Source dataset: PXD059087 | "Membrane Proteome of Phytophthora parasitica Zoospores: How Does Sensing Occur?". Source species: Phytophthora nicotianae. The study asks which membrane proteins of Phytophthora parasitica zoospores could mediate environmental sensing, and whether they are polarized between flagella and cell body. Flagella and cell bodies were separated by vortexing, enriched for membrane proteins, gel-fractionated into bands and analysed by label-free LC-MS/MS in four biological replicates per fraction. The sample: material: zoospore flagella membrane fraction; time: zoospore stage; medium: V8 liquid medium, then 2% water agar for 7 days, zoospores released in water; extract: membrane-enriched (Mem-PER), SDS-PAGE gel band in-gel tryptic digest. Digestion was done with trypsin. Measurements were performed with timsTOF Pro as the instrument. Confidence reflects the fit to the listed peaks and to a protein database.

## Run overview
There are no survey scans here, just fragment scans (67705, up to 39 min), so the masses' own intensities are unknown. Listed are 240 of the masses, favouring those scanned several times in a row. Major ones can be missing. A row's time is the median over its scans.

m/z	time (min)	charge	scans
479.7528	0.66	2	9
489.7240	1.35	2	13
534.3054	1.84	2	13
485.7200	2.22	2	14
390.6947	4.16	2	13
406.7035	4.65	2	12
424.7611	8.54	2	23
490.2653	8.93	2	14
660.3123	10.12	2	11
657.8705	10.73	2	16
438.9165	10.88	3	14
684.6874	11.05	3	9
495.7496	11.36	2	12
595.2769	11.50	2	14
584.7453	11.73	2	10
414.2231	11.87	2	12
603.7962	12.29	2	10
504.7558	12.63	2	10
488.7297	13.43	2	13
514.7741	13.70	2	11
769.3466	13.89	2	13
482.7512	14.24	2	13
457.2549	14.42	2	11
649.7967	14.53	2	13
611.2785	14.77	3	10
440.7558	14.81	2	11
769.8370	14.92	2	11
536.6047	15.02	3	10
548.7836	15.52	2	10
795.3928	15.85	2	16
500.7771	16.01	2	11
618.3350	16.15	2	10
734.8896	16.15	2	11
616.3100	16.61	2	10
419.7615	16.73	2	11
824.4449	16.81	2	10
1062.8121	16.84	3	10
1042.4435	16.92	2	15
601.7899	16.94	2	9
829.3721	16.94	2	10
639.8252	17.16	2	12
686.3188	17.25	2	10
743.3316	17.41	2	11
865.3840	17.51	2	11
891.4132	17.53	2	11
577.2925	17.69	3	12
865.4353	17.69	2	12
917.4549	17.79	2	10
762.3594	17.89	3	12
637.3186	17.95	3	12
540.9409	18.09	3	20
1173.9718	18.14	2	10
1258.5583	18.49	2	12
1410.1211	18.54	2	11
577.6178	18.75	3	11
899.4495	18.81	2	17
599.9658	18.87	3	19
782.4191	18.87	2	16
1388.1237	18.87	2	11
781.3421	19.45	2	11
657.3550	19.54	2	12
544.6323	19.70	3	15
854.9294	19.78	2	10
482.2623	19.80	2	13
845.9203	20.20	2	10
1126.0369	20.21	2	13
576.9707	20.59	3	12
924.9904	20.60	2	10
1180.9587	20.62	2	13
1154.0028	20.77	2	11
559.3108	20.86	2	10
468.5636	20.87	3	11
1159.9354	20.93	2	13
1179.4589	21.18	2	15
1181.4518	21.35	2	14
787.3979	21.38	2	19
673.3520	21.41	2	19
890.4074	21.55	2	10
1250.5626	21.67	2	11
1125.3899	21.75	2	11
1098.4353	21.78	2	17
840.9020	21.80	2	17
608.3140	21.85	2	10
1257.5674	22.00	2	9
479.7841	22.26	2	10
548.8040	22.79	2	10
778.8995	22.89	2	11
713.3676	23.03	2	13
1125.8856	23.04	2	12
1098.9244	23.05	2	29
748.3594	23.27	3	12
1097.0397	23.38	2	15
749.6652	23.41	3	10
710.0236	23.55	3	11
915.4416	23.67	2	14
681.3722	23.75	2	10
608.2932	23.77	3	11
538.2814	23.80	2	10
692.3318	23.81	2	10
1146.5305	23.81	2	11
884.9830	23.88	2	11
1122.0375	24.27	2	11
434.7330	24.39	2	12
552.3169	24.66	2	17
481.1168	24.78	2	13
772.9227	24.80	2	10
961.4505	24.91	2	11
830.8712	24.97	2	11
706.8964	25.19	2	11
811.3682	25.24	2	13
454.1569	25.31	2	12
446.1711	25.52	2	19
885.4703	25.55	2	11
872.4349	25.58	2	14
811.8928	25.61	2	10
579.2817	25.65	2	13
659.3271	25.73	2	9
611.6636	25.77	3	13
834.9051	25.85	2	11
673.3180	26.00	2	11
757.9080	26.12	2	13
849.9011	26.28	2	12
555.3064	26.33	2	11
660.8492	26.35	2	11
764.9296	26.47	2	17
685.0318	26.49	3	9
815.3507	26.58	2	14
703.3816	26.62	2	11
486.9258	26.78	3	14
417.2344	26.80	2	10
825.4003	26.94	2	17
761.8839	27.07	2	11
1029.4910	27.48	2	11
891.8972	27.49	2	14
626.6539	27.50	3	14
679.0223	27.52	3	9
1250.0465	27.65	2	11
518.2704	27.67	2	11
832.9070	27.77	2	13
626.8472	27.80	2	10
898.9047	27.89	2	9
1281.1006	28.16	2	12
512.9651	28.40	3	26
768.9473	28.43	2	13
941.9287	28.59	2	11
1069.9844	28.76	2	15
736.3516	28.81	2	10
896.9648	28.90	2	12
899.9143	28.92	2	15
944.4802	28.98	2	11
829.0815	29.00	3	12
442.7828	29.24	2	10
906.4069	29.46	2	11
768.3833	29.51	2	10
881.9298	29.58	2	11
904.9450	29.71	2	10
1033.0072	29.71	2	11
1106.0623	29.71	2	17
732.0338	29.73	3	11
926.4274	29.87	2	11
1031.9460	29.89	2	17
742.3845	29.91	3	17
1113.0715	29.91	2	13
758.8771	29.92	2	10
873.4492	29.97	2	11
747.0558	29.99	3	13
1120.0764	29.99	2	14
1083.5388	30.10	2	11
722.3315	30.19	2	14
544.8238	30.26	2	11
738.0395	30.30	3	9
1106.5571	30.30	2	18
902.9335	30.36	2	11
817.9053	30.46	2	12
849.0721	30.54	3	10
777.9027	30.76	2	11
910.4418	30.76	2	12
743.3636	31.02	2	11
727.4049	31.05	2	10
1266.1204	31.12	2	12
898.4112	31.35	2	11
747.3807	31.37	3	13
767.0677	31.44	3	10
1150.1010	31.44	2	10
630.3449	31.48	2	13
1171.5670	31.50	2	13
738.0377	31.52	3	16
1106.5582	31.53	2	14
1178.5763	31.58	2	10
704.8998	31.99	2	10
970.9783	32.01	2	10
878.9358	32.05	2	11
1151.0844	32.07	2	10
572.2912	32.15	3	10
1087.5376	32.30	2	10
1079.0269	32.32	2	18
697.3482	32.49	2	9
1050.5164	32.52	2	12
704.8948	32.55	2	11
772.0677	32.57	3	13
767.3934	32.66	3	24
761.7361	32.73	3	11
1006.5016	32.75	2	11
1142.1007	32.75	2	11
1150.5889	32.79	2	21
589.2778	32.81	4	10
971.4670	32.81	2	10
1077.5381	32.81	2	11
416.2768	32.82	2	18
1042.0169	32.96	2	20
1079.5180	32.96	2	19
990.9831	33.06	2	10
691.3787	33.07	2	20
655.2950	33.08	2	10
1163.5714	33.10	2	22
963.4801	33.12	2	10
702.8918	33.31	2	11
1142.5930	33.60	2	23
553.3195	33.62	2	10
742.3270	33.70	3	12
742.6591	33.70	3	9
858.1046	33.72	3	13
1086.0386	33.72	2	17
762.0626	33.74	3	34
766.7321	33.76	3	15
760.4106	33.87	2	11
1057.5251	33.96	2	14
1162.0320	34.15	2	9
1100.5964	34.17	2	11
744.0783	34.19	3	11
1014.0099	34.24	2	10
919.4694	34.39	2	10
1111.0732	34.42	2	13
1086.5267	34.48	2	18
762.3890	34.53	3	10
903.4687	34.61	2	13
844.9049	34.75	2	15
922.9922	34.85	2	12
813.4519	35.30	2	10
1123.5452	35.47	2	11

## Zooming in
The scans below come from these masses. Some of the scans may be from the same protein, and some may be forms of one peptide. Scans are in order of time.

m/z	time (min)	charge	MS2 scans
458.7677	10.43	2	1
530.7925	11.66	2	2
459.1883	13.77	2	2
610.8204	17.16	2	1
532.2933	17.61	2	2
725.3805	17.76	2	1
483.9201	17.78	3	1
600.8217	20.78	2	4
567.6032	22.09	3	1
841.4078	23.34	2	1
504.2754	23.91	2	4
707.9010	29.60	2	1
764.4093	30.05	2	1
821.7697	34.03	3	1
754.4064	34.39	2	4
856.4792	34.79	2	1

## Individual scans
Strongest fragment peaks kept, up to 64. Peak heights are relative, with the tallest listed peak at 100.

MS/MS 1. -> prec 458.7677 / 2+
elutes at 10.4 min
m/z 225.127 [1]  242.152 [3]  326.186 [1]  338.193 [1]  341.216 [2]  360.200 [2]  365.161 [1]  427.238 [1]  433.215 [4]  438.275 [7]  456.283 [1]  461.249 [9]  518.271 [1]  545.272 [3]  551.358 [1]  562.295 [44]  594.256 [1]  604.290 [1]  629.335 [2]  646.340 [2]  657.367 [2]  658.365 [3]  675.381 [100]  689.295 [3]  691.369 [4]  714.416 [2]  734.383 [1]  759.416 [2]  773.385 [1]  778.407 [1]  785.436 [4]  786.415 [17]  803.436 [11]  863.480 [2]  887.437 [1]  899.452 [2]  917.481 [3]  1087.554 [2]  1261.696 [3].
Possible identities:
1. LQITTQGR (confidence 99%)
Fragment assignments:
m/z 225.127 [1](b2-NH3)  242.152 [3](b2)  326.186 [1](n/a)  338.193 [1](y6^2)  341.216 [2](n/a)  360.200 [2](y3)  365.161 [1](n/a)  427.238 [1](n/a)  433.215 [4](n/a)  438.275 [7](b4-H2O)  456.283 [1](b4)  461.249 [9](y4)  518.271 [1](n/a)  545.272 [3](y5-NH3)  551.358 [1](n/a)  562.295 [44](y5)  594.256 [1](n/a)  604.290 [1](n/a)  629.335 [2](n/a)  646.340 [2](n/a)  657.367 [2](y6-H2O)  658.365 [3](n/a)  675.381 [100](y6)  689.295 [3](n/a)  691.369 [4](n/a)  714.416 [2](n/a)  734.383 [1](n/a)  759.416 [2](n/a)  773.385 [1](n/a)  778.407 [1](n/a)  785.436 [4](y7-H2O)  786.415 [17](y7-NH3)  803.436 [11](y7)  863.480 [2](n/a)  887.437 [1](n/a)  899.452 [2](n/a)  917.481 [3](n/a)  1087.554 [2](n/a)  1261.696 [3](n/a).

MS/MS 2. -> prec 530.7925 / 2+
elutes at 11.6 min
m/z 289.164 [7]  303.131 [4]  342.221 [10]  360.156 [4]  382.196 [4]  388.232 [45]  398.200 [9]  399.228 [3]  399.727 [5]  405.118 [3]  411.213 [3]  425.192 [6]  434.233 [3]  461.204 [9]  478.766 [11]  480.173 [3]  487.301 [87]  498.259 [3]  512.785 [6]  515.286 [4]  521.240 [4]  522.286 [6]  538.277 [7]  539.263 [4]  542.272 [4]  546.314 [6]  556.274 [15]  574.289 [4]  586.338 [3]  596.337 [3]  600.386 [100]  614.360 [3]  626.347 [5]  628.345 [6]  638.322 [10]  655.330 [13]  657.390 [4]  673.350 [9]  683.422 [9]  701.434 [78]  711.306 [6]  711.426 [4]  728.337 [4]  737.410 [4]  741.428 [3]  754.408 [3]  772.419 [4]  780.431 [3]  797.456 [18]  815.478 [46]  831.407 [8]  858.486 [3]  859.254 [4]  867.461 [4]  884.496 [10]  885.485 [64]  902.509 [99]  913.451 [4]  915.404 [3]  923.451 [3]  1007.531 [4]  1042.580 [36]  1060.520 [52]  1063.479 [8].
Possible identities:
1. SASNTLVVGGR (confidence 99%)
Fragment assignments:
m/z 289.164 [7](y3)  303.131 [4](int SNT)  342.221 [10](n/a)  360.156 [4](b4)  382.196 [4](n/a)  388.232 [45](y4)  398.200 [9](n/a)  399.228 [3](n/a)  399.727 [5](y8-NH3^2)  405.118 [3](n/a)  411.213 [3](n/a)  425.192 [6](n/a)  434.233 [3](n/a)  461.204 [9](b5)  478.766 [11](y10-NH3^2)  480.173 [3](n/a)  487.301 [87](y5)  498.259 [3](n/a)  512.785 [6](n/a)  515.286 [4](n/a)  521.240 [4](n/a)  522.286 [6](parent-NH3^2)  538.277 [7](n/a)  539.263 [4](n/a)  542.272 [4](n/a)  546.314 [6](n/a)  556.274 [15](b6-H2O)  574.289 [4](b6)  586.338 [3](n/a)  596.337 [3](n/a)  600.386 [100](y6)  614.360 [3](n/a)  626.347 [5](n/a)  628.345 [6](n/a)  638.322 [10](n/a)  655.330 [13](n/a)  657.390 [4](n/a)  673.350 [9](b7)  683.422 [9](y7-H2O)  701.434 [78](y7)  711.306 [6](n/a)  711.426 [4](n/a)  728.337 [4](n/a)  737.410 [4](n/a)  741.428 [3](n/a)  754.408 [3](b8-H2O)  772.419 [4](b8)  780.431 [3](n/a)  797.456 [18](n/a)  815.478 [46](y8)  831.407 [8](n/a)  858.486 [3](n/a)  859.254 [4](n/a)  867.461 [4](n/a)  884.496 [10](y9-H2O)  885.485 [64](y9-NH3)  902.509 [99](y9)  913.451 [4](n/a)  915.404 [3](n/a)  923.451 [3](n/a)  1007.531 [4](n/a)  1042.580 [36](n/a)  1060.520 [52](n/a)  1063.479 [8](n/a).

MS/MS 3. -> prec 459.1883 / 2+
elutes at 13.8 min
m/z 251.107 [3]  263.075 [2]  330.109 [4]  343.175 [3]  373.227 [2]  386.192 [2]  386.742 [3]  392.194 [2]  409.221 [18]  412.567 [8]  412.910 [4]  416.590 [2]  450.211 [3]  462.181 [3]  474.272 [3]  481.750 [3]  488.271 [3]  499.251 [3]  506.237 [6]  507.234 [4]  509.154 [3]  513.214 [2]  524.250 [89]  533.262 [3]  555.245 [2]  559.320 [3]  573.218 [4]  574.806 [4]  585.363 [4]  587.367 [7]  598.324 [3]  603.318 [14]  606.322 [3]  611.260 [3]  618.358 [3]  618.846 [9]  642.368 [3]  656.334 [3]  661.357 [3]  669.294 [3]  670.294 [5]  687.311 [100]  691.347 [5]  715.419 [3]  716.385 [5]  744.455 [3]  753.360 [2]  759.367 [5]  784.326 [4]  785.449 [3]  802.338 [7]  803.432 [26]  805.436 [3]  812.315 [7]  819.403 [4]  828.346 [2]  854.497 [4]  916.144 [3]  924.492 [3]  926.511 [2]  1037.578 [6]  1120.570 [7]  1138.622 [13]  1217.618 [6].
Possible identities:
1. DDYDFSR (confidence 99%)
Fragment assignments:
m/z 251.107 [3](n/a)  263.075 [2](n/a)  330.109 [4](n/a)  343.175 [3](n/a)  373.227 [2](n/a)  386.192 [2](n/a)  386.742 [3](n/a)  392.194 [2](y3-NH3)  409.221 [18](y3)  412.567 [8](n/a)  412.910 [4](n/a)  416.590 [2](n/a)  450.211 [3](n/a)  462.181 [3](n/a)  474.272 [3](n/a)  481.750 [3](n/a)  488.271 [3](n/a)  499.251 [3](n/a)  506.237 [6](y4-H2O)  507.234 [4](n/a)  509.154 [3](b4)  513.214 [2](n/a)  524.250 [89](y4)  533.262 [3](n/a)  555.245 [2](n/a)  559.320 [3](n/a)  573.218 [4](n/a)  574.806 [4](n/a)  585.363 [4](n/a)  587.367 [7](n/a)  598.324 [3](n/a)  603.318 [14](n/a)  606.322 [3](n/a)  611.260 [3](n/a)  618.358 [3](n/a)  618.846 [9](n/a)  642.368 [3](n/a)  656.334 [3](n/a)  661.357 [3](n/a)  669.294 [3](y5-H2O)  670.294 [5](y5-NH3)  687.311 [100](y5)  691.347 [5](n/a)  715.419 [3](n/a)  716.385 [5](n/a)  744.455 [3](n/a)  753.360 [2](n/a)  759.367 [5](n/a)  784.326 [4](y6-H2O)  785.449 [3](n/a)  802.338 [7](y6)  803.432 [26](n/a)  805.436 [3](n/a)  812.315 [7](n/a)  819.403 [4](n/a)  828.346 [2](n/a)  854.497 [4](n/a)  916.144 [3](n/a)  924.492 [3](n/a)  926.511 [2](n/a)  1037.578 [6](n/a)  1120.570 [7](n/a)  1138.622 [13](n/a)  1217.618 [6](n/a).

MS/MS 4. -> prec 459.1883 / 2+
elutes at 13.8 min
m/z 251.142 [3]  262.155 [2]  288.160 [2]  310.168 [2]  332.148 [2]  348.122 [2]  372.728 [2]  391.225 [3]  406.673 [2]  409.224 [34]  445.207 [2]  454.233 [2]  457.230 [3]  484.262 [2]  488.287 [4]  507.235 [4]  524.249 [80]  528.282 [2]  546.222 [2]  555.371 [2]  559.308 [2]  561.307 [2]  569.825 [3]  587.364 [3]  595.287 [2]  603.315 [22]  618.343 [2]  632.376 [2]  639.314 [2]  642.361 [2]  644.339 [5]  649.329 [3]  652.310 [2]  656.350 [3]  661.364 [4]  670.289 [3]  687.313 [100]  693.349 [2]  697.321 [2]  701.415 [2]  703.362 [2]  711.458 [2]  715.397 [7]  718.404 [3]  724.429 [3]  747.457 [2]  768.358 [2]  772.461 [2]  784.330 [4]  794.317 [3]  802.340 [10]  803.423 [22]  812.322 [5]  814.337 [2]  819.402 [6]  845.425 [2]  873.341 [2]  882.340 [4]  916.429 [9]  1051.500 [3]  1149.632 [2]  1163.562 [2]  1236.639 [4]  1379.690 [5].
Same precursor as scan 3 and at about the same time. Recurring here: that scan's y3, y4, y5 and y6.
Possible identities:
1. DDYDFSR (confidence 99%)
Fragment assignments:
m/z 251.142 [3](n/a)  262.155 [2](y2)  288.160 [2](n/a)  310.168 [2](n/a)  332.148 [2](n/a)  348.122 [2](n/a)  372.728 [2](n/a)  391.225 [3](n/a)  406.673 [2](n/a)  409.224 [34](y3)  445.207 [2](n/a)  454.233 [2](n/a)  457.230 [3](n/a)  484.262 [2](n/a)  488.287 [4](n/a)  507.235 [4](n/a)  524.249 [80](y4)  528.282 [2](n/a)  546.222 [2](n/a)  555.371 [2](n/a)  559.308 [2](n/a)  561.307 [2](n/a)  569.825 [3](n/a)  587.364 [3](n/a)  595.287 [2](n/a)  603.315 [22](n/a)  618.343 [2](n/a)  632.376 [2](n/a)  639.314 [2](n/a)  642.361 [2](n/a)  644.339 [5](n/a)  649.329 [3](n/a)  652.310 [2](n/a)  656.350 [3](n/a)  661.364 [4](n/a)  670.289 [3](y5-NH3)  687.313 [100](y5)  693.349 [2](n/a)  697.321 [2](n/a)  701.415 [2](n/a)  703.362 [2](n/a)  711.458 [2](n/a)  715.397 [7](n/a)  718.404 [3](n/a)  724.429 [3](n/a)  747.457 [2](n/a)  768.358 [2](n/a)  772.461 [2](n/a)  784.330 [4](y6-H2O)  794.317 [3](n/a)  802.340 [10](y6)  803.423 [22](n/a)  812.322 [5](n/a)  814.337 [2](n/a)  819.402 [6](n/a)  845.425 [2](n/a)  873.341 [2](n/a)  882.340 [4](n/a)  916.429 [9](n/a)  1051.500 [3](n/a)  1149.632 [2](n/a)  1163.562 [2](n/a)  1236.639 [4](n/a)  1379.690 [5](n/a).

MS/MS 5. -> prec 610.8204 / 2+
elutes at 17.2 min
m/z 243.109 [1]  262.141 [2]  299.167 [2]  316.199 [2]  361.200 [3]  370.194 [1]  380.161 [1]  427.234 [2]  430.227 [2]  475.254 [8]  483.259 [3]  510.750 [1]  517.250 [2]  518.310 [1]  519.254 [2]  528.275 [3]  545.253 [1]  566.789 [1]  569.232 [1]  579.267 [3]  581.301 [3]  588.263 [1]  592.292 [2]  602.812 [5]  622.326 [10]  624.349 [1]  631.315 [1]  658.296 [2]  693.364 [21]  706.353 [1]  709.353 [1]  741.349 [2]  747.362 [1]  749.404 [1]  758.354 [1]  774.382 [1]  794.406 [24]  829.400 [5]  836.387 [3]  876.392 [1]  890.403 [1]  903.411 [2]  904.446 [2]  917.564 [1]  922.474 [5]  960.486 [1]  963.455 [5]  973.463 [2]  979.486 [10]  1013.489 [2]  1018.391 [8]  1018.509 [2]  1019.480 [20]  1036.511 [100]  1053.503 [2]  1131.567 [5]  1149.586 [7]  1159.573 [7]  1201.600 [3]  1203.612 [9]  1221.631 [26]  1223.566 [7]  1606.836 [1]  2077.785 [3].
Possible identities:
1. AIGGQTAFNVDK (confidence 99%)
Fragment assignments:
m/z 243.109 [1](int GGQ)  262.141 [2](y2)  299.167 [2](b4)  316.199 [2](n/a)  361.200 [3](n/a)  370.194 [1](n/a)  380.161 [1](n/a)  427.234 [2](b5)  430.227 [2](n/a)  475.254 [8](y4)  483.259 [3](n/a)  510.750 [1](n/a)  517.250 [2](n/a)  518.310 [1](n/a)  519.254 [2](n/a)  528.275 [3](b6)  545.253 [1](n/a)  566.789 [1](y11-NH3^2)  569.232 [1](n/a)  579.267 [3](n/a)  581.301 [3](b7-H2O)  588.263 [1](n/a)  592.292 [2](n/a)  602.812 [5](n/a)  622.326 [10](y5)  624.349 [1](n/a)  631.315 [1](n/a)  658.296 [2](n/a)  693.364 [21](y6)  706.353 [1](n/a)  709.353 [1](n/a)  741.349 [2](n/a)  747.362 [1](n/a)  749.404 [1](n/a)  758.354 [1](n/a)  774.382 [1](n/a)  794.406 [24](y7)  829.400 [5](n/a)  836.387 [3](n/a)  876.392 [1](n/a)  890.403 [1](n/a)  903.411 [2](n/a)  904.446 [2](y8-H2O)  917.564 [1](n/a)  922.474 [5](y8)  960.486 [1](n/a)  963.455 [5](n/a)  973.463 [2](n/a)  979.486 [10](y9)  1013.489 [2](n/a)  1018.391 [8](n/a)  1018.509 [2](y10-H2O)  1019.480 [20](y10-NH3)  1036.511 [100](y10)  1053.503 [2](n/a)  1131.567 [5](y11-H2O)  1149.586 [7](y11)  1159.573 [7](n/a)  1201.600 [3](n/a)  1203.612 [9](n/a)  1221.631 [26](n/a)  1223.566 [7](n/a)  1606.836 [1](n/a)  2077.785 [3](n/a).

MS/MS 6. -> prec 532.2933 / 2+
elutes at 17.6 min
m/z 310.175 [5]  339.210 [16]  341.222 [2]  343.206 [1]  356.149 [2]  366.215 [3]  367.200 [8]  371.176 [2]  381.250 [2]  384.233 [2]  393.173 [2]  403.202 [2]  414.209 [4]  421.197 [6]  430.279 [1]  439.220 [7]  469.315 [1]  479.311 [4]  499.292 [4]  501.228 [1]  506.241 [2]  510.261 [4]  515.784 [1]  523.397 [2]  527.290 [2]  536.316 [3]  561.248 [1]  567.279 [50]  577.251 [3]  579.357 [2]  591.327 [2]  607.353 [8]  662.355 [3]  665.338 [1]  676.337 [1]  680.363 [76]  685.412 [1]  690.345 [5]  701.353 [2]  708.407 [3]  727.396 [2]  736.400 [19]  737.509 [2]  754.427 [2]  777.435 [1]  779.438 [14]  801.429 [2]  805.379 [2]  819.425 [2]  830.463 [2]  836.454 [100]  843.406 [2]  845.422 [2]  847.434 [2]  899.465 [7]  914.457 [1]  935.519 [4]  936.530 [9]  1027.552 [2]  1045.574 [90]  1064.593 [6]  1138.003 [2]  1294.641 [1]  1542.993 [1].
Possible identities:
1. QVGVLGAEYK (confidence 99%)
Fragment assignments:
m/z 310.175 [5](y2)  339.210 [16](n/a)  341.222 [2](int VLGA)  343.206 [1](n/a)  356.149 [2](n/a)  366.215 [3](b4-H2O)  367.200 [8](b4-NH3)  371.176 [2](n/a)  381.250 [2](n/a)  384.233 [2](n/a)  393.173 [2](n/a)  403.202 [2](n/a)  414.209 [4](n/a)  421.197 [6](n/a)  430.279 [1](n/a)  439.220 [7](y3)  469.315 [1](n/a)  479.311 [4](n/a)  499.292 [4](n/a)  501.228 [1](n/a)  506.241 [2](n/a)  510.261 [4](y4)  515.784 [1](n/a)  523.397 [2](n/a)  527.290 [2](n/a)  536.316 [3](b6-H2O)  561.248 [1](n/a)  567.279 [50](y5)  577.251 [3](n/a)  579.357 [2](n/a)  591.327 [2](n/a)  607.353 [8](b7-H2O)  662.355 [3](y6-H2O)  665.338 [1](n/a)  676.337 [1](n/a)  680.363 [76](y6)  685.412 [1](n/a)  690.345 [5](n/a)  701.353 [2](n/a)  708.407 [3](n/a)  727.396 [2](n/a)  736.400 [19](b8-H2O)  737.509 [2](n/a)  754.427 [2](n/a)  777.435 [1](n/a)  779.438 [14](y7)  801.429 [2](n/a)  805.379 [2](n/a)  819.425 [2](y8-NH3)  830.463 [2](n/a)  836.454 [100](y8)  843.406 [2](n/a)  845.422 [2](n/a)  847.434 [2](n/a)  899.465 [7](b9-H2O)  914.457 [1](n/a)  935.519 [4](y9)  936.530 [9](n/a)  1027.552 [2](n/a)  1045.574 [90](n/a)  1064.593 [6](n/a)  1138.003 [2](n/a)  1294.641 [1](n/a)  1542.993 [1](n/a).

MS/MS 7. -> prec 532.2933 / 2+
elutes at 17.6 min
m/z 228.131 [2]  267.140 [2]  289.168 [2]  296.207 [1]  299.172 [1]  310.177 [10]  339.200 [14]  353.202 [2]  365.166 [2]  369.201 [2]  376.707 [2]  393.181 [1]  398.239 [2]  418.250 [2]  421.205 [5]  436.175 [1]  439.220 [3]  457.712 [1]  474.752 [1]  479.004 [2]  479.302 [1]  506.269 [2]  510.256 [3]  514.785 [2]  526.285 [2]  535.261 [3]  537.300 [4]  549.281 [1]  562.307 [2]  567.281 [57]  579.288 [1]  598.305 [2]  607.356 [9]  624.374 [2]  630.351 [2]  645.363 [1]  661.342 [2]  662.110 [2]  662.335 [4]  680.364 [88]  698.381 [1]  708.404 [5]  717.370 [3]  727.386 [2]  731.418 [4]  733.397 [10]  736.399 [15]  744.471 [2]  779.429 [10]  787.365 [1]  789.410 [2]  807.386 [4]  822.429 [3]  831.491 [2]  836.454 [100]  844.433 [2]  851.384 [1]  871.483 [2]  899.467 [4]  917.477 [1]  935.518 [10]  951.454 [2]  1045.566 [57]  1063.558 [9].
The same precursor as scan 6 and at about the same time. Recurring here: scan 6's y2, y3, y4, y5, y6, y7, y8 and y9.
Possible identities:
1. QVGVLGAEYK (confidence 99%)
Fragment assignments:
m/z 228.131 [2](b2)  267.140 [2](n/a)  289.168 [2](n/a)  296.207 [1](n/a)  299.172 [1](n/a)  310.177 [10](y2)  339.200 [14](n/a)  353.202 [2](n/a)  365.166 [2](n/a)  369.201 [2](n/a)  376.707 [2](n/a)  393.181 [1](n/a)  398.239 [2](n/a)  418.250 [2](n/a)  421.205 [5](y3-H2O)  436.175 [1](n/a)  439.220 [3](y3)  457.712 [1](n/a)  474.752 [1](n/a)  479.004 [2](n/a)  479.302 [1](b5-H2O)  506.269 [2](n/a)  510.256 [3](y4)  514.785 [2](n/a)  526.285 [2](n/a)  535.261 [3](n/a)  537.300 [4](b6-NH3)  549.281 [1](n/a)  562.307 [2](n/a)  567.281 [57](y5)  579.288 [1](n/a)  598.305 [2](n/a)  607.356 [9](b7-H2O)  624.374 [2](n/a)  630.351 [2](n/a)  645.363 [1](n/a)  661.342 [2](n/a)  662.110 [2](n/a)  662.335 [4](n/a)  680.364 [88](y6)  698.381 [1](n/a)  708.404 [5](n/a)  717.370 [3](n/a)  727.386 [2](n/a)  731.418 [4](n/a)  733.397 [10](n/a)  736.399 [15](b8-H2O)  744.471 [2](n/a)  779.429 [10](y7)  787.365 [1](n/a)  789.410 [2](n/a)  807.386 [4](n/a)  822.429 [3](n/a)  831.491 [2](n/a)  836.454 [100](y8)  844.433 [2](n/a)  851.384 [1](n/a)  871.483 [2](n/a)  899.467 [4](b9-H2O)  917.477 [1](b9)  935.518 [10](y9)  951.454 [2](n/a)  1045.566 [57](n/a)  1063.558 [9](n/a).

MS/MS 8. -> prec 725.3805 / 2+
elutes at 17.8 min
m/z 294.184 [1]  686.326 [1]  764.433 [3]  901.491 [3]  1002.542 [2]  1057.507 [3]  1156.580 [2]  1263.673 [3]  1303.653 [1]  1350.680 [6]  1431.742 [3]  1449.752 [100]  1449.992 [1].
Possible identities:
1. VSGGFTHGASGVVFK (confidence 99%)
Fragment assignments:
m/z 294.184 [1](y2)  686.326 [1](b7)  764.433 [3](y8)  901.491 [3](y9)  1002.542 [2](y10)  1057.507 [3](b12)  1156.580 [2](b13)  1263.673 [3](y13)  1303.653 [1](b14)  1350.680 [6](y14)  1431.742 [3](n/a)  1449.752 [100](parent)  1449.992 [1](n/a).

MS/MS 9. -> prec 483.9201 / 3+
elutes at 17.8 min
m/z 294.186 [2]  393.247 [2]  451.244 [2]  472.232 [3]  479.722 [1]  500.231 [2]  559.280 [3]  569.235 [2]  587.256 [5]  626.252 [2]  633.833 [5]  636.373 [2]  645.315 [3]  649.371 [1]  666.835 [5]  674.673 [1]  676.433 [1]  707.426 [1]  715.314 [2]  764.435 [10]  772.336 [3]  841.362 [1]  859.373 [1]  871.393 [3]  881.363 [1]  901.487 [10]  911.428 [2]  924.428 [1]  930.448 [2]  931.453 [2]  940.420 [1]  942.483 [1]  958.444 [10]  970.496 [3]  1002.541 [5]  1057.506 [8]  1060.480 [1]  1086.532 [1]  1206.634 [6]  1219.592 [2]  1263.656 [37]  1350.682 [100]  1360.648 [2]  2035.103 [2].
Same neutral mass as scan 8, in a different charge state and at about the same time. Recurring here: that scan's b12, y2, y8, y9, y10, y13 and y14.
Possible identities:
1. VSGGFTHGASGVVFK (confidence 99%)
Fragment assignments:
m/z 294.186 [2](y2)  393.247 [2](y3)  451.244 [2](y9^2)  472.232 [3](n/a)  479.722 [1](b11^2)  500.231 [2](n/a)  559.280 [3](n/a)  569.235 [2](n/a)  587.256 [5](n/a)  626.252 [2](n/a)  633.833 [5](n/a)  636.373 [2](y6)  645.315 [3](n/a)  649.371 [1](n/a)  666.835 [5](y14-H2O^2)  674.673 [1](n/a)  676.433 [1](n/a)  707.426 [1](n/a)  715.314 [2](n/a)  764.435 [10](y8)  772.336 [3](n/a)  841.362 [1](n/a)  859.373 [1](n/a)  871.393 [3](n/a)  881.363 [1](n/a)  901.487 [10](y9)  911.428 [2](n/a)  924.428 [1](n/a)  930.448 [2](a11)  931.453 [2](a11 13C)  940.420 [1](b11-H2O)  942.483 [1](n/a)  958.444 [10](b11)  970.496 [3](n/a)  1002.541 [5](y10)  1057.506 [8](b12)  1060.480 [1](n/a)  1086.532 [1](n/a)  1206.634 [6](y12)  1219.592 [2](n/a)  1263.656 [37](y13)  1350.682 [100](y14)  1360.648 [2](n/a)  2035.103 [2](n/a).

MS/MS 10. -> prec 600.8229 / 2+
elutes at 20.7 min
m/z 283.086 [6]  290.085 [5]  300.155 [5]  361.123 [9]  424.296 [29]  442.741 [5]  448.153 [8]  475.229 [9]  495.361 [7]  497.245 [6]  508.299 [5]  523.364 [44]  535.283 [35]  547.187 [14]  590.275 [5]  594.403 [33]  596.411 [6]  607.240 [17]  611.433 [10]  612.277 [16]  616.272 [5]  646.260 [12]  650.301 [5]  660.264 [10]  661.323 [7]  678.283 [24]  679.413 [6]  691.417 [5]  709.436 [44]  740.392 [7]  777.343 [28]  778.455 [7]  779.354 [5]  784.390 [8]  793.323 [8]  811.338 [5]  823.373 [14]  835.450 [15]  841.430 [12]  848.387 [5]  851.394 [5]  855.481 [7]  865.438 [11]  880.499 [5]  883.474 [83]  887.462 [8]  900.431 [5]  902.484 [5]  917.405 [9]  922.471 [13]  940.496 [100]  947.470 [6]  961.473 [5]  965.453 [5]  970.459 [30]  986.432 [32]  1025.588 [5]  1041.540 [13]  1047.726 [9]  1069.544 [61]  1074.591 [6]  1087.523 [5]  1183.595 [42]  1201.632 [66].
Possible identities: no peptide assigned

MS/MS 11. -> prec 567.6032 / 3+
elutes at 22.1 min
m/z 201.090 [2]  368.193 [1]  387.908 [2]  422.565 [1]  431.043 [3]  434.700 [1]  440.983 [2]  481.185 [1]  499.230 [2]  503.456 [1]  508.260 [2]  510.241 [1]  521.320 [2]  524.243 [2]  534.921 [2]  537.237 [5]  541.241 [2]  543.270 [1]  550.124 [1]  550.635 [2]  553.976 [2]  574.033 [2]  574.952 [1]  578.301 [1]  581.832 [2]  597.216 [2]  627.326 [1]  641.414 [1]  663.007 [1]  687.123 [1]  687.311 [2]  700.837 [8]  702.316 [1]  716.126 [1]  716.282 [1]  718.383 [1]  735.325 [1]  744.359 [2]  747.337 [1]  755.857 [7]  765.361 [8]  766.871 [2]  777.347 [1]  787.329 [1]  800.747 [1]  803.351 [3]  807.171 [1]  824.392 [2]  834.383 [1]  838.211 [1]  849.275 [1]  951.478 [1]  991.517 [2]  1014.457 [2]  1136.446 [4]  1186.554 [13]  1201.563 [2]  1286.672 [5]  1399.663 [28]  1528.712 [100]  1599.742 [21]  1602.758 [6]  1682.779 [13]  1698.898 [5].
Possible identities:
1. TAENVLRDDYDFSR (confidence 98%)
Fragment assignments:
m/z 201.090 [2](n/a)  368.193 [1](n/a)  387.908 [2](n/a)  422.565 [1](n/a)  431.043 [3](n/a)  434.700 [1](n/a)  440.983 [2](n/a)  481.185 [1](n/a)  499.230 [2](b9-NH3^2)  503.456 [1](n/a)  508.260 [2](n/a)  510.241 [1](y12^3)  521.320 [2](n/a)  524.243 [2](y4)  534.921 [2](n/a)  537.237 [5](y8^2)  541.241 [2](n/a)  543.270 [1](n/a)  550.124 [1](n/a)  550.635 [2](n/a)  553.976 [2](n/a)  574.033 [2](n/a)  574.952 [1](n/a)  578.301 [1](n/a)  581.832 [2](n/a)  597.216 [2](n/a)  627.326 [1](n/a)  641.414 [1](n/a)  663.007 [1](n/a)  687.123 [1](n/a)  687.311 [2](y5)  700.837 [8](n/a)  702.316 [1](n/a)  716.126 [1](n/a)  716.282 [1](n/a)  718.383 [1](n/a)  735.325 [1](n/a)  744.359 [2](n/a)  747.337 [1](n/a)  755.857 [7](y12-H2O^2)  765.361 [8](n/a)  766.871 [2](n/a)  777.347 [1](n/a)  787.329 [1](n/a)  800.747 [1](n/a)  803.351 [3](n/a)  807.171 [1](n/a)  824.392 [2](n/a)  834.383 [1](n/a)  838.211 [1](n/a)  849.275 [1](n/a)  951.478 [1](n/a)  991.517 [2](n/a)  1014.457 [2](n/a)  1136.446 [4](n/a)  1186.554 [13](y9)  1201.563 [2](n/a)  1286.672 [5](n/a)  1399.663 [28](y11)  1528.712 [100](y12)  1599.742 [21](y13)  1602.758 [6](n/a)  1682.779 [13](n/a)  1698.898 [5](n/a).

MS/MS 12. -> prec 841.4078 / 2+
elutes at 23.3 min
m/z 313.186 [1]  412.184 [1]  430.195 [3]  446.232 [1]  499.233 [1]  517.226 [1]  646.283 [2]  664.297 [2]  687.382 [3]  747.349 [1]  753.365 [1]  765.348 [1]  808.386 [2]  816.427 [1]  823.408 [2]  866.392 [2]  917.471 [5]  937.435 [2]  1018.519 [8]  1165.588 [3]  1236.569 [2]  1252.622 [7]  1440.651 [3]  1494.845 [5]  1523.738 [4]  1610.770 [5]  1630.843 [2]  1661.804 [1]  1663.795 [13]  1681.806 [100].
Possible identities:
1. ASN(+0.98)GVSFTTEGALNANK (confidence 95%)
Fragment assignments:
m/z 313.186 [1](n/a)  412.184 [1](b5-H2O)  430.195 [3](b5)  446.232 [1](y4)  499.233 [1](n/a)  517.226 [1](b6)  646.283 [2](b7-H2O)  664.297 [2](b7)  687.382 [3](y7)  747.349 [1](n/a)  753.365 [1](y15-H2O^2)  765.348 [1](b8)  808.386 [2](n/a)  816.427 [1](y8)  823.408 [2](n/a)  866.392 [2](b9)  917.471 [5](y9)  937.435 [2](n/a)  1018.519 [8](y10)  1165.588 [3](y11)  1236.569 [2](b13)  1252.622 [7](y12)  1440.651 [3](n/a)  1494.845 [5](n/a)  1523.738 [4](y15)  1610.770 [5](y16)  1630.843 [2](n/a)  1661.804 [1](n/a)  1663.795 [13](n/a)  1681.806 [100](parent).

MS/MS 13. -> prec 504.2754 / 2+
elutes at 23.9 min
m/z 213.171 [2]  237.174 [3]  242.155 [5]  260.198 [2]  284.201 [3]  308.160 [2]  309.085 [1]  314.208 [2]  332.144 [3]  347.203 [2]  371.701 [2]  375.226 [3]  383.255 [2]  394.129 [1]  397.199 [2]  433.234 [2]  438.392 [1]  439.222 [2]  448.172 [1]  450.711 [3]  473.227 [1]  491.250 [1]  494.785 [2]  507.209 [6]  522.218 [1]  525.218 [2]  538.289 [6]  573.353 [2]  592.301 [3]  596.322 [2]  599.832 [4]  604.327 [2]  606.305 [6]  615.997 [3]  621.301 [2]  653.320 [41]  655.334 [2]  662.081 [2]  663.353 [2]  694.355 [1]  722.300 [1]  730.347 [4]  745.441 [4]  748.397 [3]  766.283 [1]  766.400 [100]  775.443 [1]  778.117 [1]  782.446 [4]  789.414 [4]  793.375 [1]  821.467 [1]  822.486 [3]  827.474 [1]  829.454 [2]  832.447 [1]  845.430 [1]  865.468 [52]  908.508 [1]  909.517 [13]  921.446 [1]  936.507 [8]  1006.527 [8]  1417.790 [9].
Possible identities:
1. AAVLDYDLK (confidence 99%)
Fragment assignments:
m/z 213.171 [2](n/a)  237.174 [3](n/a)  242.155 [5](n/a)  260.198 [2](y2)  284.201 [3](n/a)  308.160 [2](n/a)  309.085 [1](n/a)  314.208 [2](n/a)  332.144 [3](n/a)  347.203 [2](n/a)  371.701 [2](n/a)  375.226 [3](y3)  383.255 [2](n/a)  394.129 [1](int DYD)  397.199 [2](n/a)  433.234 [2](y7^2)  438.392 [1](n/a)  439.222 [2](n/a)  448.172 [1](n/a)  450.711 [3](n/a)  473.227 [1](n/a)  491.250 [1](int VLDY)  494.785 [2](n/a)  507.209 [6](int LDYD)  522.218 [1](n/a)  525.218 [2](n/a)  538.289 [6](y4)  573.353 [2](n/a)  592.301 [3](n/a)  596.322 [2](n/a)  599.832 [4](n/a)  604.327 [2](n/a)  606.305 [6](n/a)  615.997 [3](n/a)  621.301 [2](n/a)  653.320 [41](y5)  655.334 [2](n/a)  662.081 [2](n/a)  663.353 [2](n/a)  694.355 [1](n/a)  722.300 [1](n/a)  730.347 [4](b7-H2O)  745.441 [4](n/a)  748.397 [3](y6-H2O)  766.283 [1](n/a)  766.400 [100](y6)  775.443 [1](n/a)  778.117 [1](n/a)  782.446 [4](n/a)  789.414 [4](n/a)  793.375 [1](n/a)  821.467 [1](n/a)  822.486 [3](n/a)  827.474 [1](n/a)  829.454 [2](n/a)  832.447 [1](n/a)  845.430 [1](n/a)  865.468 [52](y7)  908.508 [1](n/a)  909.517 [13](n/a)  921.446 [1](n/a)  936.507 [8](y8)  1006.527 [8](n/a)  1417.790 [9](n/a).

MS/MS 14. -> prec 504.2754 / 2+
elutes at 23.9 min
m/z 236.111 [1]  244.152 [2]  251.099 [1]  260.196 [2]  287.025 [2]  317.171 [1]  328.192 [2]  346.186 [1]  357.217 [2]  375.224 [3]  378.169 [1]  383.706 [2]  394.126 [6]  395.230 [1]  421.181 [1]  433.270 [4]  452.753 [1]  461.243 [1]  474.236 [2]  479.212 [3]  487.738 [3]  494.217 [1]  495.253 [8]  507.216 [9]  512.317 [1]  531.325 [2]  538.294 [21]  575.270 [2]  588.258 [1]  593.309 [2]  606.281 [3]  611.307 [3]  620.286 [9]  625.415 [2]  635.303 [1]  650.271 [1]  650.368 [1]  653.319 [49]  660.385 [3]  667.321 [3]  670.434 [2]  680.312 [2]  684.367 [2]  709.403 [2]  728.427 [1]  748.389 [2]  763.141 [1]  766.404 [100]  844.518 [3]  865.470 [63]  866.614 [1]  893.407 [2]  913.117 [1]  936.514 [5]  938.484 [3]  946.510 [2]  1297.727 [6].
The same precursor as scan 13 and at about the same time. Shared peaks include that scan's y2, y3, y4, y5, y6, y7 and y8.
Possible identities:
1. AAVLDYDLK (confidence 99%)
Fragment assignments:
m/z 236.111 [1](n/a)  244.152 [2](n/a)  251.099 [1](n/a)  260.196 [2](y2)  287.025 [2](n/a)  317.171 [1](n/a)  328.192 [2](int VLD)  346.186 [1](n/a)  357.217 [2](y3-H2O)  375.224 [3](y3)  378.169 [1](n/a)  383.706 [2](y6^2)  394.126 [6](int DYD)  395.230 [1](n/a)  421.181 [1](n/a)  433.270 [4](n/a)  452.753 [1](n/a)  461.243 [1](n/a)  474.236 [2](n/a)  479.212 [3](n/a)  487.738 [3](n/a)  494.217 [1](n/a)  495.253 [8](n/a)  507.216 [9](int LDYD)  512.317 [1](n/a)  531.325 [2](n/a)  538.294 [21](y4)  575.270 [2](n/a)  588.258 [1](n/a)  593.309 [2](n/a)  606.281 [3](n/a)  611.307 [3](n/a)  620.286 [9](n/a)  625.415 [2](n/a)  635.303 [1](y5-H2O)  650.271 [1](n/a)  650.368 [1](n/a)  653.319 [49](y5)  660.385 [3](n/a)  667.321 [3](n/a)  670.434 [2](n/a)  680.312 [2](n/a)  684.367 [2](n/a)  709.403 [2](n/a)  728.427 [1](n/a)  748.389 [2](y6-H2O)  763.141 [1](n/a)  766.404 [100](y6)  844.518 [3](n/a)  865.470 [63](y7)  866.614 [1](n/a)  893.407 [2](n/a)  913.117 [1](n/a)  936.514 [5](y8)  938.484 [3](n/a)  946.510 [2](n/a)  1297.727 [6](n/a).

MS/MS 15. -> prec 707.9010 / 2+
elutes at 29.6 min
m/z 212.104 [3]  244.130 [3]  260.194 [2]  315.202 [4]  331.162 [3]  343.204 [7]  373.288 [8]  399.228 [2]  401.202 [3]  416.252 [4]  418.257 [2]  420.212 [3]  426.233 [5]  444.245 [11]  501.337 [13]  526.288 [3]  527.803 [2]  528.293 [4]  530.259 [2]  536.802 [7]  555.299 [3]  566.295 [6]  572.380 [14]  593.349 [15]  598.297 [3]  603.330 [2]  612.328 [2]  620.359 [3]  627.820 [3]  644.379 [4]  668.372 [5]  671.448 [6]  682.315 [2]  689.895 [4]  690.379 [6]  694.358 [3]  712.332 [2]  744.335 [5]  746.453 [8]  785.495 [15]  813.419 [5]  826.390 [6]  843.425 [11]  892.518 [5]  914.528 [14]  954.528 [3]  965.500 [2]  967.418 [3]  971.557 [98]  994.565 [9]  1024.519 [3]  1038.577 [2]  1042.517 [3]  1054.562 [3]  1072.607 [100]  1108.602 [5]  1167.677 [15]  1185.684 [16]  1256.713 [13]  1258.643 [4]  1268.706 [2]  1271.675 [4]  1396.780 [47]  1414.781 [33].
Possible identities:
1. ASALTGENVAQILK (confidence 99%)
Fragment assignments:
m/z 212.104 [3](b3-H2O)  244.130 [3](n/a)  260.194 [2](y2)  315.202 [4](a4)  331.162 [3](n/a)  343.204 [7](b4)  373.288 [8](y3)  399.228 [2](n/a)  401.202 [3](int LTGE)  416.252 [4](a5)  418.257 [2](n/a)  420.212 [3](n/a)  426.233 [5](b5-H2O)  444.245 [11](b5)  501.337 [13](y4)  526.288 [3](n/a)  527.803 [2](y10-H2O^2)  528.293 [4](y10-NH3^2)  530.259 [2](n/a)  536.802 [7](y10^2)  555.299 [3](n/a)  566.295 [6](n/a)  572.380 [14](y5)  593.349 [15](y11^2)  598.297 [3](n/a)  603.330 [2](n/a)  612.328 [2](n/a)  620.359 [3](y12-NH3^2)  627.820 [3](n/a)  644.379 [4](n/a)  668.372 [5](n/a)  671.448 [6](y6)  682.315 [2](n/a)  689.895 [4](n/a)  690.379 [6](n/a)  694.358 [3](n/a)  712.332 [2](n/a)  744.335 [5](n/a)  746.453 [8](n/a)  785.495 [15](y7)  813.419 [5](n/a)  826.390 [6](b9-NH3)  843.425 [11](b9)  892.518 [5](n/a)  914.528 [14](y8)  954.528 [3](y9-NH3)  965.500 [2](n/a)  967.418 [3](n/a)  971.557 [98](y9)  994.565 [9](n/a)  1024.519 [3](b11-H2O)  1038.577 [2](n/a)  1042.517 [3](b11)  1054.562 [3](n/a)  1072.607 [100](y10)  1108.602 [5](n/a)  1167.677 [15](y11-H2O)  1185.684 [16](y11)  1256.713 [13](y12)  1258.643 [4](n/a)  1268.706 [2](b13)  1271.675 [4](n/a)  1396.780 [47](n/a)  1414.781 [33](n/a).

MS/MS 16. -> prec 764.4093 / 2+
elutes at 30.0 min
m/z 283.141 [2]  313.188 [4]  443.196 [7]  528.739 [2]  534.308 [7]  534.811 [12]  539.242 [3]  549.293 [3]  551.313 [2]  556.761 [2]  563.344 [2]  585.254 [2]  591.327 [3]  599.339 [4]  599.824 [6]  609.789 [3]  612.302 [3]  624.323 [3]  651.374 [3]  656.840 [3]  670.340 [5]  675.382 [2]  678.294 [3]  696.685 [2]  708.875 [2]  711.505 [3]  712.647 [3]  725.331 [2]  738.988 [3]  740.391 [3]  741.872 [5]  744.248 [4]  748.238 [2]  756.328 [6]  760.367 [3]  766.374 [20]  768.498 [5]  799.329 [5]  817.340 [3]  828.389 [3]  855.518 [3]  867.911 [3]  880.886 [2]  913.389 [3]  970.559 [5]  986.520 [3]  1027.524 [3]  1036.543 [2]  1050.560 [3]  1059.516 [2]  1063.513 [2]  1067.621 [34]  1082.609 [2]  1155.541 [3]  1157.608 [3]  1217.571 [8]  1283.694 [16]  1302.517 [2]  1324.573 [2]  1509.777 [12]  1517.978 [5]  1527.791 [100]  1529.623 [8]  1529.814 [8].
Possible identities:
1. LMSEPDSGPIQIIK (confidence 99%)
Fragment assignments:
m/z 283.141 [2](n/a)  313.188 [4](n/a)  443.196 [7](b4-H2O)  528.739 [2](n/a)  534.308 [7](y10^2)  534.811 [12](n/a)  539.242 [3](n/a)  549.293 [3](n/a)  551.313 [2](n/a)  556.761 [2](n/a)  563.344 [2](n/a)  585.254 [2](n/a)  591.327 [3](n/a)  599.339 [4](n/a)  599.824 [6](n/a)  609.789 [3](n/a)  612.302 [3](n/a)  624.323 [3](n/a)  651.374 [3](n/a)  656.840 [3](n/a)  670.340 [5](n/a)  675.382 [2](n/a)  678.294 [3](n/a)  696.685 [2](n/a)  708.875 [2](n/a)  711.505 [3](n/a)  712.647 [3](n/a)  725.331 [2](n/a)  738.988 [3](n/a)  740.391 [3](n/a)  741.872 [5](n/a)  744.248 [4](n/a)  748.238 [2](n/a)  756.328 [6](n/a)  760.367 [3](n/a)  766.374 [20](n/a)  768.498 [5](y7)  799.329 [5](b8-H2O)  817.340 [3](b8)  828.389 [3](n/a)  855.518 [3](y8)  867.911 [3](n/a)  880.886 [2](n/a)  913.389 [3](n/a)  970.559 [5](y9)  986.520 [3](n/a)  1027.524 [3](n/a)  1036.543 [2](n/a)  1050.560 [3](n/a)  1059.516 [2](n/a)  1063.513 [2](n/a)  1067.621 [34](y10)  1082.609 [2](n/a)  1155.541 [3](b11)  1157.608 [3](n/a)  1217.571 [8](n/a)  1283.694 [16](y12)  1302.517 [2](n/a)  1324.573 [2](n/a)  1509.777 [12](n/a)  1517.978 [5](n/a)  1527.791 [100](n/a)  1529.623 [8](n/a)  1529.814 [8](n/a).

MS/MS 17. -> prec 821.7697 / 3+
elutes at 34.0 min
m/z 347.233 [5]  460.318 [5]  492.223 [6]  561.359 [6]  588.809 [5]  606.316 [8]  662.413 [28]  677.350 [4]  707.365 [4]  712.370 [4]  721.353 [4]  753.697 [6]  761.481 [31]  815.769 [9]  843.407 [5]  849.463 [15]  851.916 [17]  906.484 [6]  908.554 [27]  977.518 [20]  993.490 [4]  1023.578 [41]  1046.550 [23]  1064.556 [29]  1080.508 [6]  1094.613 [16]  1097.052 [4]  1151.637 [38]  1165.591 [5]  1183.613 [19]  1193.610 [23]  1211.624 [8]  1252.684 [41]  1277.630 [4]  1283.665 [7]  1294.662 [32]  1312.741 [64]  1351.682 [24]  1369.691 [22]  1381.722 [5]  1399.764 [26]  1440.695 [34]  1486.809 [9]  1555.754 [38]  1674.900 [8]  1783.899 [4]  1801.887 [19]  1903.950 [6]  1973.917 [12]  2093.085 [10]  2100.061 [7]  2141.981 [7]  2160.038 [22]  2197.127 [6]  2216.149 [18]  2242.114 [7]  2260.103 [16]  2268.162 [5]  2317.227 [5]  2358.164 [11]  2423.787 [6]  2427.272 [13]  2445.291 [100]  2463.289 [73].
Possible identities:
1. SAIVQHNVGASFTGADFVTTLVTK (confidence 99%)
Fragment assignments:
m/z 347.233 [5](y3)  460.318 [5](y4)  492.223 [6](n/a)  561.359 [6](y5)  588.809 [5](n/a)  606.316 [8](b12^2)  662.413 [28](y6)  677.350 [4](n/a)  707.365 [4](n/a)  712.370 [4](n/a)  721.353 [4](n/a)  753.697 [6](n/a)  761.481 [31](y7)  815.769 [9](parent-H2O^3)  843.407 [5](b17-NH3^2)  849.463 [15](b8)  851.916 [17](b17^2)  906.484 [6](b9)  908.554 [27](y8)  977.518 [20](b10)  993.490 [4](b20-H2O^2)  1023.578 [41](y9)  1046.550 [23](b11-H2O)  1064.556 [29](b11)  1080.508 [6](n/a)  1094.613 [16](y10)  1097.052 [4](n/a)  1151.637 [38](y11)  1165.591 [5](n/a)  1183.613 [19](n/a)  1193.610 [23](b12-H2O)  1211.624 [8](b12)  1252.684 [41](y12)  1277.630 [4](n/a)  1283.665 [7](n/a)  1294.662 [32](b13-H2O)  1312.741 [64](n/a)  1351.682 [24](b14-H2O)  1369.691 [22](b14)  1381.722 [5](n/a)  1399.764 [26](y13)  1440.695 [34](n/a)  1486.809 [9](n/a)  1555.754 [38](b16)  1674.900 [8](n/a)  1783.899 [4](b18-H2O)  1801.887 [19](b18)  1903.950 [6](n/a)  1973.917 [12](n/a)  2093.085 [10](y20)  2100.061 [7](b21-NH3)  2141.981 [7](n/a)  2160.038 [22](n/a)  2197.127 [6](n/a)  2216.149 [18](b22)  2242.114 [7](n/a)  2260.103 [16](n/a)  2268.162 [5](n/a)  2317.227 [5](n/a)  2358.164 [11](n/a)  2423.787 [6](n/a)  2427.272 [13](n/a)  2445.291 [100](n/a)  2463.289 [73](parent).

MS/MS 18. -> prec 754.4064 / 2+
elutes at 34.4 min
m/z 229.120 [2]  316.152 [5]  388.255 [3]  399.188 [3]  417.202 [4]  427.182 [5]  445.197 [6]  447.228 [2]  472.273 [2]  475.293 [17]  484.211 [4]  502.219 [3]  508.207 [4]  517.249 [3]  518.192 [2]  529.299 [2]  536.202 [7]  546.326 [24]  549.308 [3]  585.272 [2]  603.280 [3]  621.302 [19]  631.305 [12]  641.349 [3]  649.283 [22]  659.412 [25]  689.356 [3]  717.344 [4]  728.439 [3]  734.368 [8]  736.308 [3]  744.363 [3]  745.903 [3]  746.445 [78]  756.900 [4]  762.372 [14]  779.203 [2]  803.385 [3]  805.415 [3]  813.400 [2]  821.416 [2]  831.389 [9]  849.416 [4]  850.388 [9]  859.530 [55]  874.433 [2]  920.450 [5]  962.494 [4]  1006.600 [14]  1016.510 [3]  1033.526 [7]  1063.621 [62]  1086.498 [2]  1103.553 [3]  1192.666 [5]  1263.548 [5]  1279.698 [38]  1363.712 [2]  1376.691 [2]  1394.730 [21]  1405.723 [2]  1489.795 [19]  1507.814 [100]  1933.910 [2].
Possible identities:
1. IDSEGFLSLASIQK (confidence 99%)
Fragment assignments:
m/z 229.120 [2](b2)  316.152 [5](b3)  388.255 [3](y3)  399.188 [3](n/a)  417.202 [4](a4)  427.182 [5](b4-H2O)  445.197 [6](b4)  447.228 [2](int EGFL)  472.273 [2](n/a)  475.293 [17](y4)  484.211 [4](b5-H2O)  502.219 [3](b5)  508.207 [4](n/a)  517.249 [3](n/a)  518.192 [2](n/a)  529.299 [2](y5-NH3)  536.202 [7](n/a)  546.326 [24](y5)  549.308 [3](n/a)  585.272 [2](n/a)  603.280 [3](n/a)  621.302 [19](n/a)  631.305 [12](n/a)  641.349 [3](n/a)  649.283 [22](b6)  659.412 [25](y6)  689.356 [3](y13-NH3^2)  717.344 [4](n/a)  728.439 [3](y7-H2O)  734.368 [8](n/a)  736.308 [3](n/a)  744.363 [3](b7-H2O)  745.903 [3](parent-NH3^2)  746.445 [78](y7)  756.900 [4](n/a)  762.372 [14](b7)  779.203 [2](n/a)  803.385 [3](n/a)  805.415 [3](n/a)  813.400 [2](n/a)  821.416 [2](n/a)  831.389 [9](b8-H2O)  849.416 [4](n/a)  850.388 [9](n/a)  859.530 [55](y8)  874.433 [2](n/a)  920.450 [5](n/a)  962.494 [4](b9)  1006.600 [14](y9)  1016.510 [3](n/a)  1033.526 [7](b10)  1063.621 [62](y10)  1086.498 [2](n/a)  1103.553 [3](n/a)  1192.666 [5](y11)  1263.548 [5](n/a)  1279.698 [38](y12)  1363.712 [2](n/a)  1376.691 [2](n/a)  1394.730 [21](y13)  1405.723 [2](n/a)  1489.795 [19](n/a)  1507.814 [100](parent)  1933.910 [2](n/a).

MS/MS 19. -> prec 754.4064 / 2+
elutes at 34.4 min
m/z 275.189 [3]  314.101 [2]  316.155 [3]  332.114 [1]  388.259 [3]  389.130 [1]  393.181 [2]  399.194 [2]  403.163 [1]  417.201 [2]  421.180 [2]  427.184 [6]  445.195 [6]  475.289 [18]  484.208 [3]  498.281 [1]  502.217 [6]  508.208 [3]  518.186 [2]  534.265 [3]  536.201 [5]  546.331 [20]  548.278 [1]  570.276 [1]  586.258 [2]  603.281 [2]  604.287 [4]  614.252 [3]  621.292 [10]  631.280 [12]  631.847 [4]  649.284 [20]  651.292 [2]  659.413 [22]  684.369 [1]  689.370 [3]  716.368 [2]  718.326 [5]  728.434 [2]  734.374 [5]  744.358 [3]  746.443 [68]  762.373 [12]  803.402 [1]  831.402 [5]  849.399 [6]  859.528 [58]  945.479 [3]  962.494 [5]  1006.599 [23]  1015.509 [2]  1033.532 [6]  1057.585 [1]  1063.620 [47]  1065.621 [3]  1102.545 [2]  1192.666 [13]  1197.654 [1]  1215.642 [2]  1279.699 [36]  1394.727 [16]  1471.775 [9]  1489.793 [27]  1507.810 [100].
The same precursor as scan 18 and at about the same time. Recurring here: scan 18's y6, y7, y8, y9, y10, y11, y12 and y13.
Possible identities:
1. IDSEGFLSLASIQK (confidence 99%)
Fragment assignments:
m/z 275.189 [3](n/a)  314.101 [2](int DSE-H2O)  316.155 [3](b3)  332.114 [1](int DSE)  388.259 [3](y3)  389.130 [1](int DSEG)  393.181 [2](n/a)  399.194 [2](n/a)  403.163 [1](n/a)  417.201 [2](a4)  421.180 [2](n/a)  427.184 [6](b4-H2O)  445.195 [6](b4)  475.289 [18](y4)  484.208 [3](b5-H2O)  498.281 [1](n/a)  502.217 [6](b5)  508.208 [3](n/a)  518.186 [2](n/a)  534.265 [3](n/a)  536.201 [5](n/a)  546.331 [20](y5)  548.278 [1](n/a)  570.276 [1](n/a)  586.258 [2](n/a)  603.281 [2](n/a)  604.287 [4](n/a)  614.252 [3](n/a)  621.292 [10](a6)  631.280 [12](b6-H2O)  631.847 [4](y12-NH3^2)  649.284 [20](b6)  651.292 [2](n/a)  659.413 [22](y6)  684.369 [1](n/a)  689.370 [3](n/a)  716.368 [2](n/a)  718.326 [5](n/a)  728.434 [2](y7-H2O)  734.374 [5](a7)  744.358 [3](b7-H2O)  746.443 [68](y7)  762.373 [12](b7)  803.402 [1](n/a)  831.402 [5](b8-H2O)  849.399 [6](b8)  859.528 [58](y8)  945.479 [3](n/a)  962.494 [5](b9)  1006.599 [23](y9)  1015.509 [2](b10-H2O)  1033.532 [6](b10)  1057.585 [1](n/a)  1063.620 [47](y10)  1065.621 [3](n/a)  1102.545 [2](b11-H2O)  1192.666 [13](y11)  1197.654 [1](n/a)  1215.642 [2](b12-H2O)  1279.699 [36](y12)  1394.727 [16](y13)  1471.775 [9](n/a)  1489.793 [27](n/a)  1507.810 [100](parent).

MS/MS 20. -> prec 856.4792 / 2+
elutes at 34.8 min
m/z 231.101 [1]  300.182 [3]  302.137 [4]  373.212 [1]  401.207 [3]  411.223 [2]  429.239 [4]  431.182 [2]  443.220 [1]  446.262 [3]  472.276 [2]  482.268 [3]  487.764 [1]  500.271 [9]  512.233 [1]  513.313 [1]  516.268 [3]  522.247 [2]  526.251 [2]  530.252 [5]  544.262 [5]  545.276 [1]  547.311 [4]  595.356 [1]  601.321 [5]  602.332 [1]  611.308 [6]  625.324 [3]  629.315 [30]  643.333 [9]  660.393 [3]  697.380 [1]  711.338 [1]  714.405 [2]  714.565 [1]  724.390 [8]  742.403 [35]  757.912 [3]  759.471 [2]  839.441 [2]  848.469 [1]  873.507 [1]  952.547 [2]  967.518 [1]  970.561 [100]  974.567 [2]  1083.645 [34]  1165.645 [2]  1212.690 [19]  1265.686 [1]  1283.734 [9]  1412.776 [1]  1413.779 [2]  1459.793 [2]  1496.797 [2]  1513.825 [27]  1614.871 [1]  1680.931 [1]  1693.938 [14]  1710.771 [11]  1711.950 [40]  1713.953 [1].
Possible identities:
1. VVTEAELPNVLTEGLK (confidence 99%)
Fragment assignments:
m/z 231.101 [1](n/a)  300.182 [3](n/a)  302.137 [4](int TEA)  373.212 [1](n/a)  401.207 [3](int VTEA)  411.223 [2](b4-H2O)  429.239 [4](b4)  431.182 [2](int TEAE)  443.220 [1](n/a)  446.262 [3](y4)  472.276 [2](a5)  482.268 [3](b5-H2O)  487.764 [1](n/a)  500.271 [9](b5)  512.233 [1](n/a)  513.313 [1](n/a)  516.268 [3](n/a)  522.247 [2](n/a)  526.251 [2](n/a)  530.252 [5](n/a)  544.262 [5](n/a)  545.276 [1](n/a)  547.311 [4](y5)  595.356 [1](n/a)  601.321 [5](a6)  602.332 [1](n/a)  611.308 [6](b6-H2O)  625.324 [3](n/a)  629.315 [30](b6)  643.333 [9](n/a)  660.393 [3](y6)  697.380 [1](n/a)  711.338 [1](n/a)  714.405 [2](a7)  714.565 [1](n/a)  724.390 [8](b7-H2O)  742.403 [35](b7)  757.912 [3](n/a)  759.471 [2](y7)  839.441 [2](b8)  848.469 [1](n/a)  873.507 [1](y8)  952.547 [2](y9-H2O)  967.518 [1](n/a)  970.561 [100](y9)  974.567 [2](n/a)  1083.645 [34](y10)  1165.645 [2](b11)  1212.690 [19](y11)  1265.686 [1](y12-H2O)  1283.734 [9](y12)  1412.776 [1](y13)  1413.779 [2](n/a)  1459.793 [2](n/a)  1496.797 [2](y14-NH3)  1513.825 [27](y14)  1614.871 [1](n/a)  1680.931 [1](n/a)  1693.938 [14](n/a)  1710.771 [11](n/a)  1711.950 [40](parent)  1713.953 [1](n/a).

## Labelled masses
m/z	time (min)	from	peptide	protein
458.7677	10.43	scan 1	LQITTQGR	Voltage-dependent anion-selective channel protein (W2MP03)
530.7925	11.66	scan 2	SASNTLVVGGR	Voltage-dependent anion-selective channel protein (W2MP03)
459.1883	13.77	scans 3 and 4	DDYDFSR	Voltage-dependent anion-selective channel protein (W2MP03)
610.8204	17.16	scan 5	AIGGQTAFNVDK	Voltage-dependent anion-selective channel protein (W2MP03)
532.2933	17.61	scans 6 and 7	QVGVLGAEYK	Voltage-dependent anion-selective channel protein (W2MP03)
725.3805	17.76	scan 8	VSGGFTHGASGVVFK	Voltage-dependent anion-selective channel protein (W2MP03)
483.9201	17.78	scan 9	VSGGFTHGASGVVFK	Voltage-dependent anion-selective channel protein (W2MP03)
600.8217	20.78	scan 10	no label	-
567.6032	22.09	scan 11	TAENVLRDDYDFSR	Voltage-dependent anion-selective channel protein (W2MP03)
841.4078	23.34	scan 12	ASN(+0.98)GVSFTTEGALNANK	Voltage-dependent anion-selective channel protein (W2MP03)
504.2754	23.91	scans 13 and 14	AAVLDYDLK	Voltage-dependent anion-selective channel protein (W2MP03)
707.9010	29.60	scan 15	ASALTGENVAQILK	ADP-ribosylation factor-like protein 16 (W2LCE3)
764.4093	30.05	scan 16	LMSEPDSGPIQIIK	ADP-ribosylation factor-like protein 16 (W2LCE3)
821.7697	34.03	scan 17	SAIVQHNVGASFTGADFVTTLVTK	Voltage-dependent anion-selective channel protein (W2MP03)
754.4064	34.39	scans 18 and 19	IDSEGFLSLASIQK	Voltage-dependent anion-selective channel protein (W2MP03)
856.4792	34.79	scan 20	VVTEAELPNVLTEGLK	Voltage-dependent anion-selective channel protein (W2MP03)

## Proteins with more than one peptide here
- Scans 1, 2, 3, 4, 5, 6, 7, 8, 9, 11, 12, 13, 14, 17, 18, 19 and 20: 12 peptides of Voltage-dependent anion-selective channel protein (L914_15470, W2MP03). These scans cover residues 11-24, 32-48, 54-68, 70-93, 111-120, 149-184, 205-224 and 237-250 of its 282 residues.
- Scans 15 and 16: 2 peptides of ADP-ribosylation factor-like protein 16 (L917_07041, W2LCE3). These scans cover residues 170-197 of its 246 residues.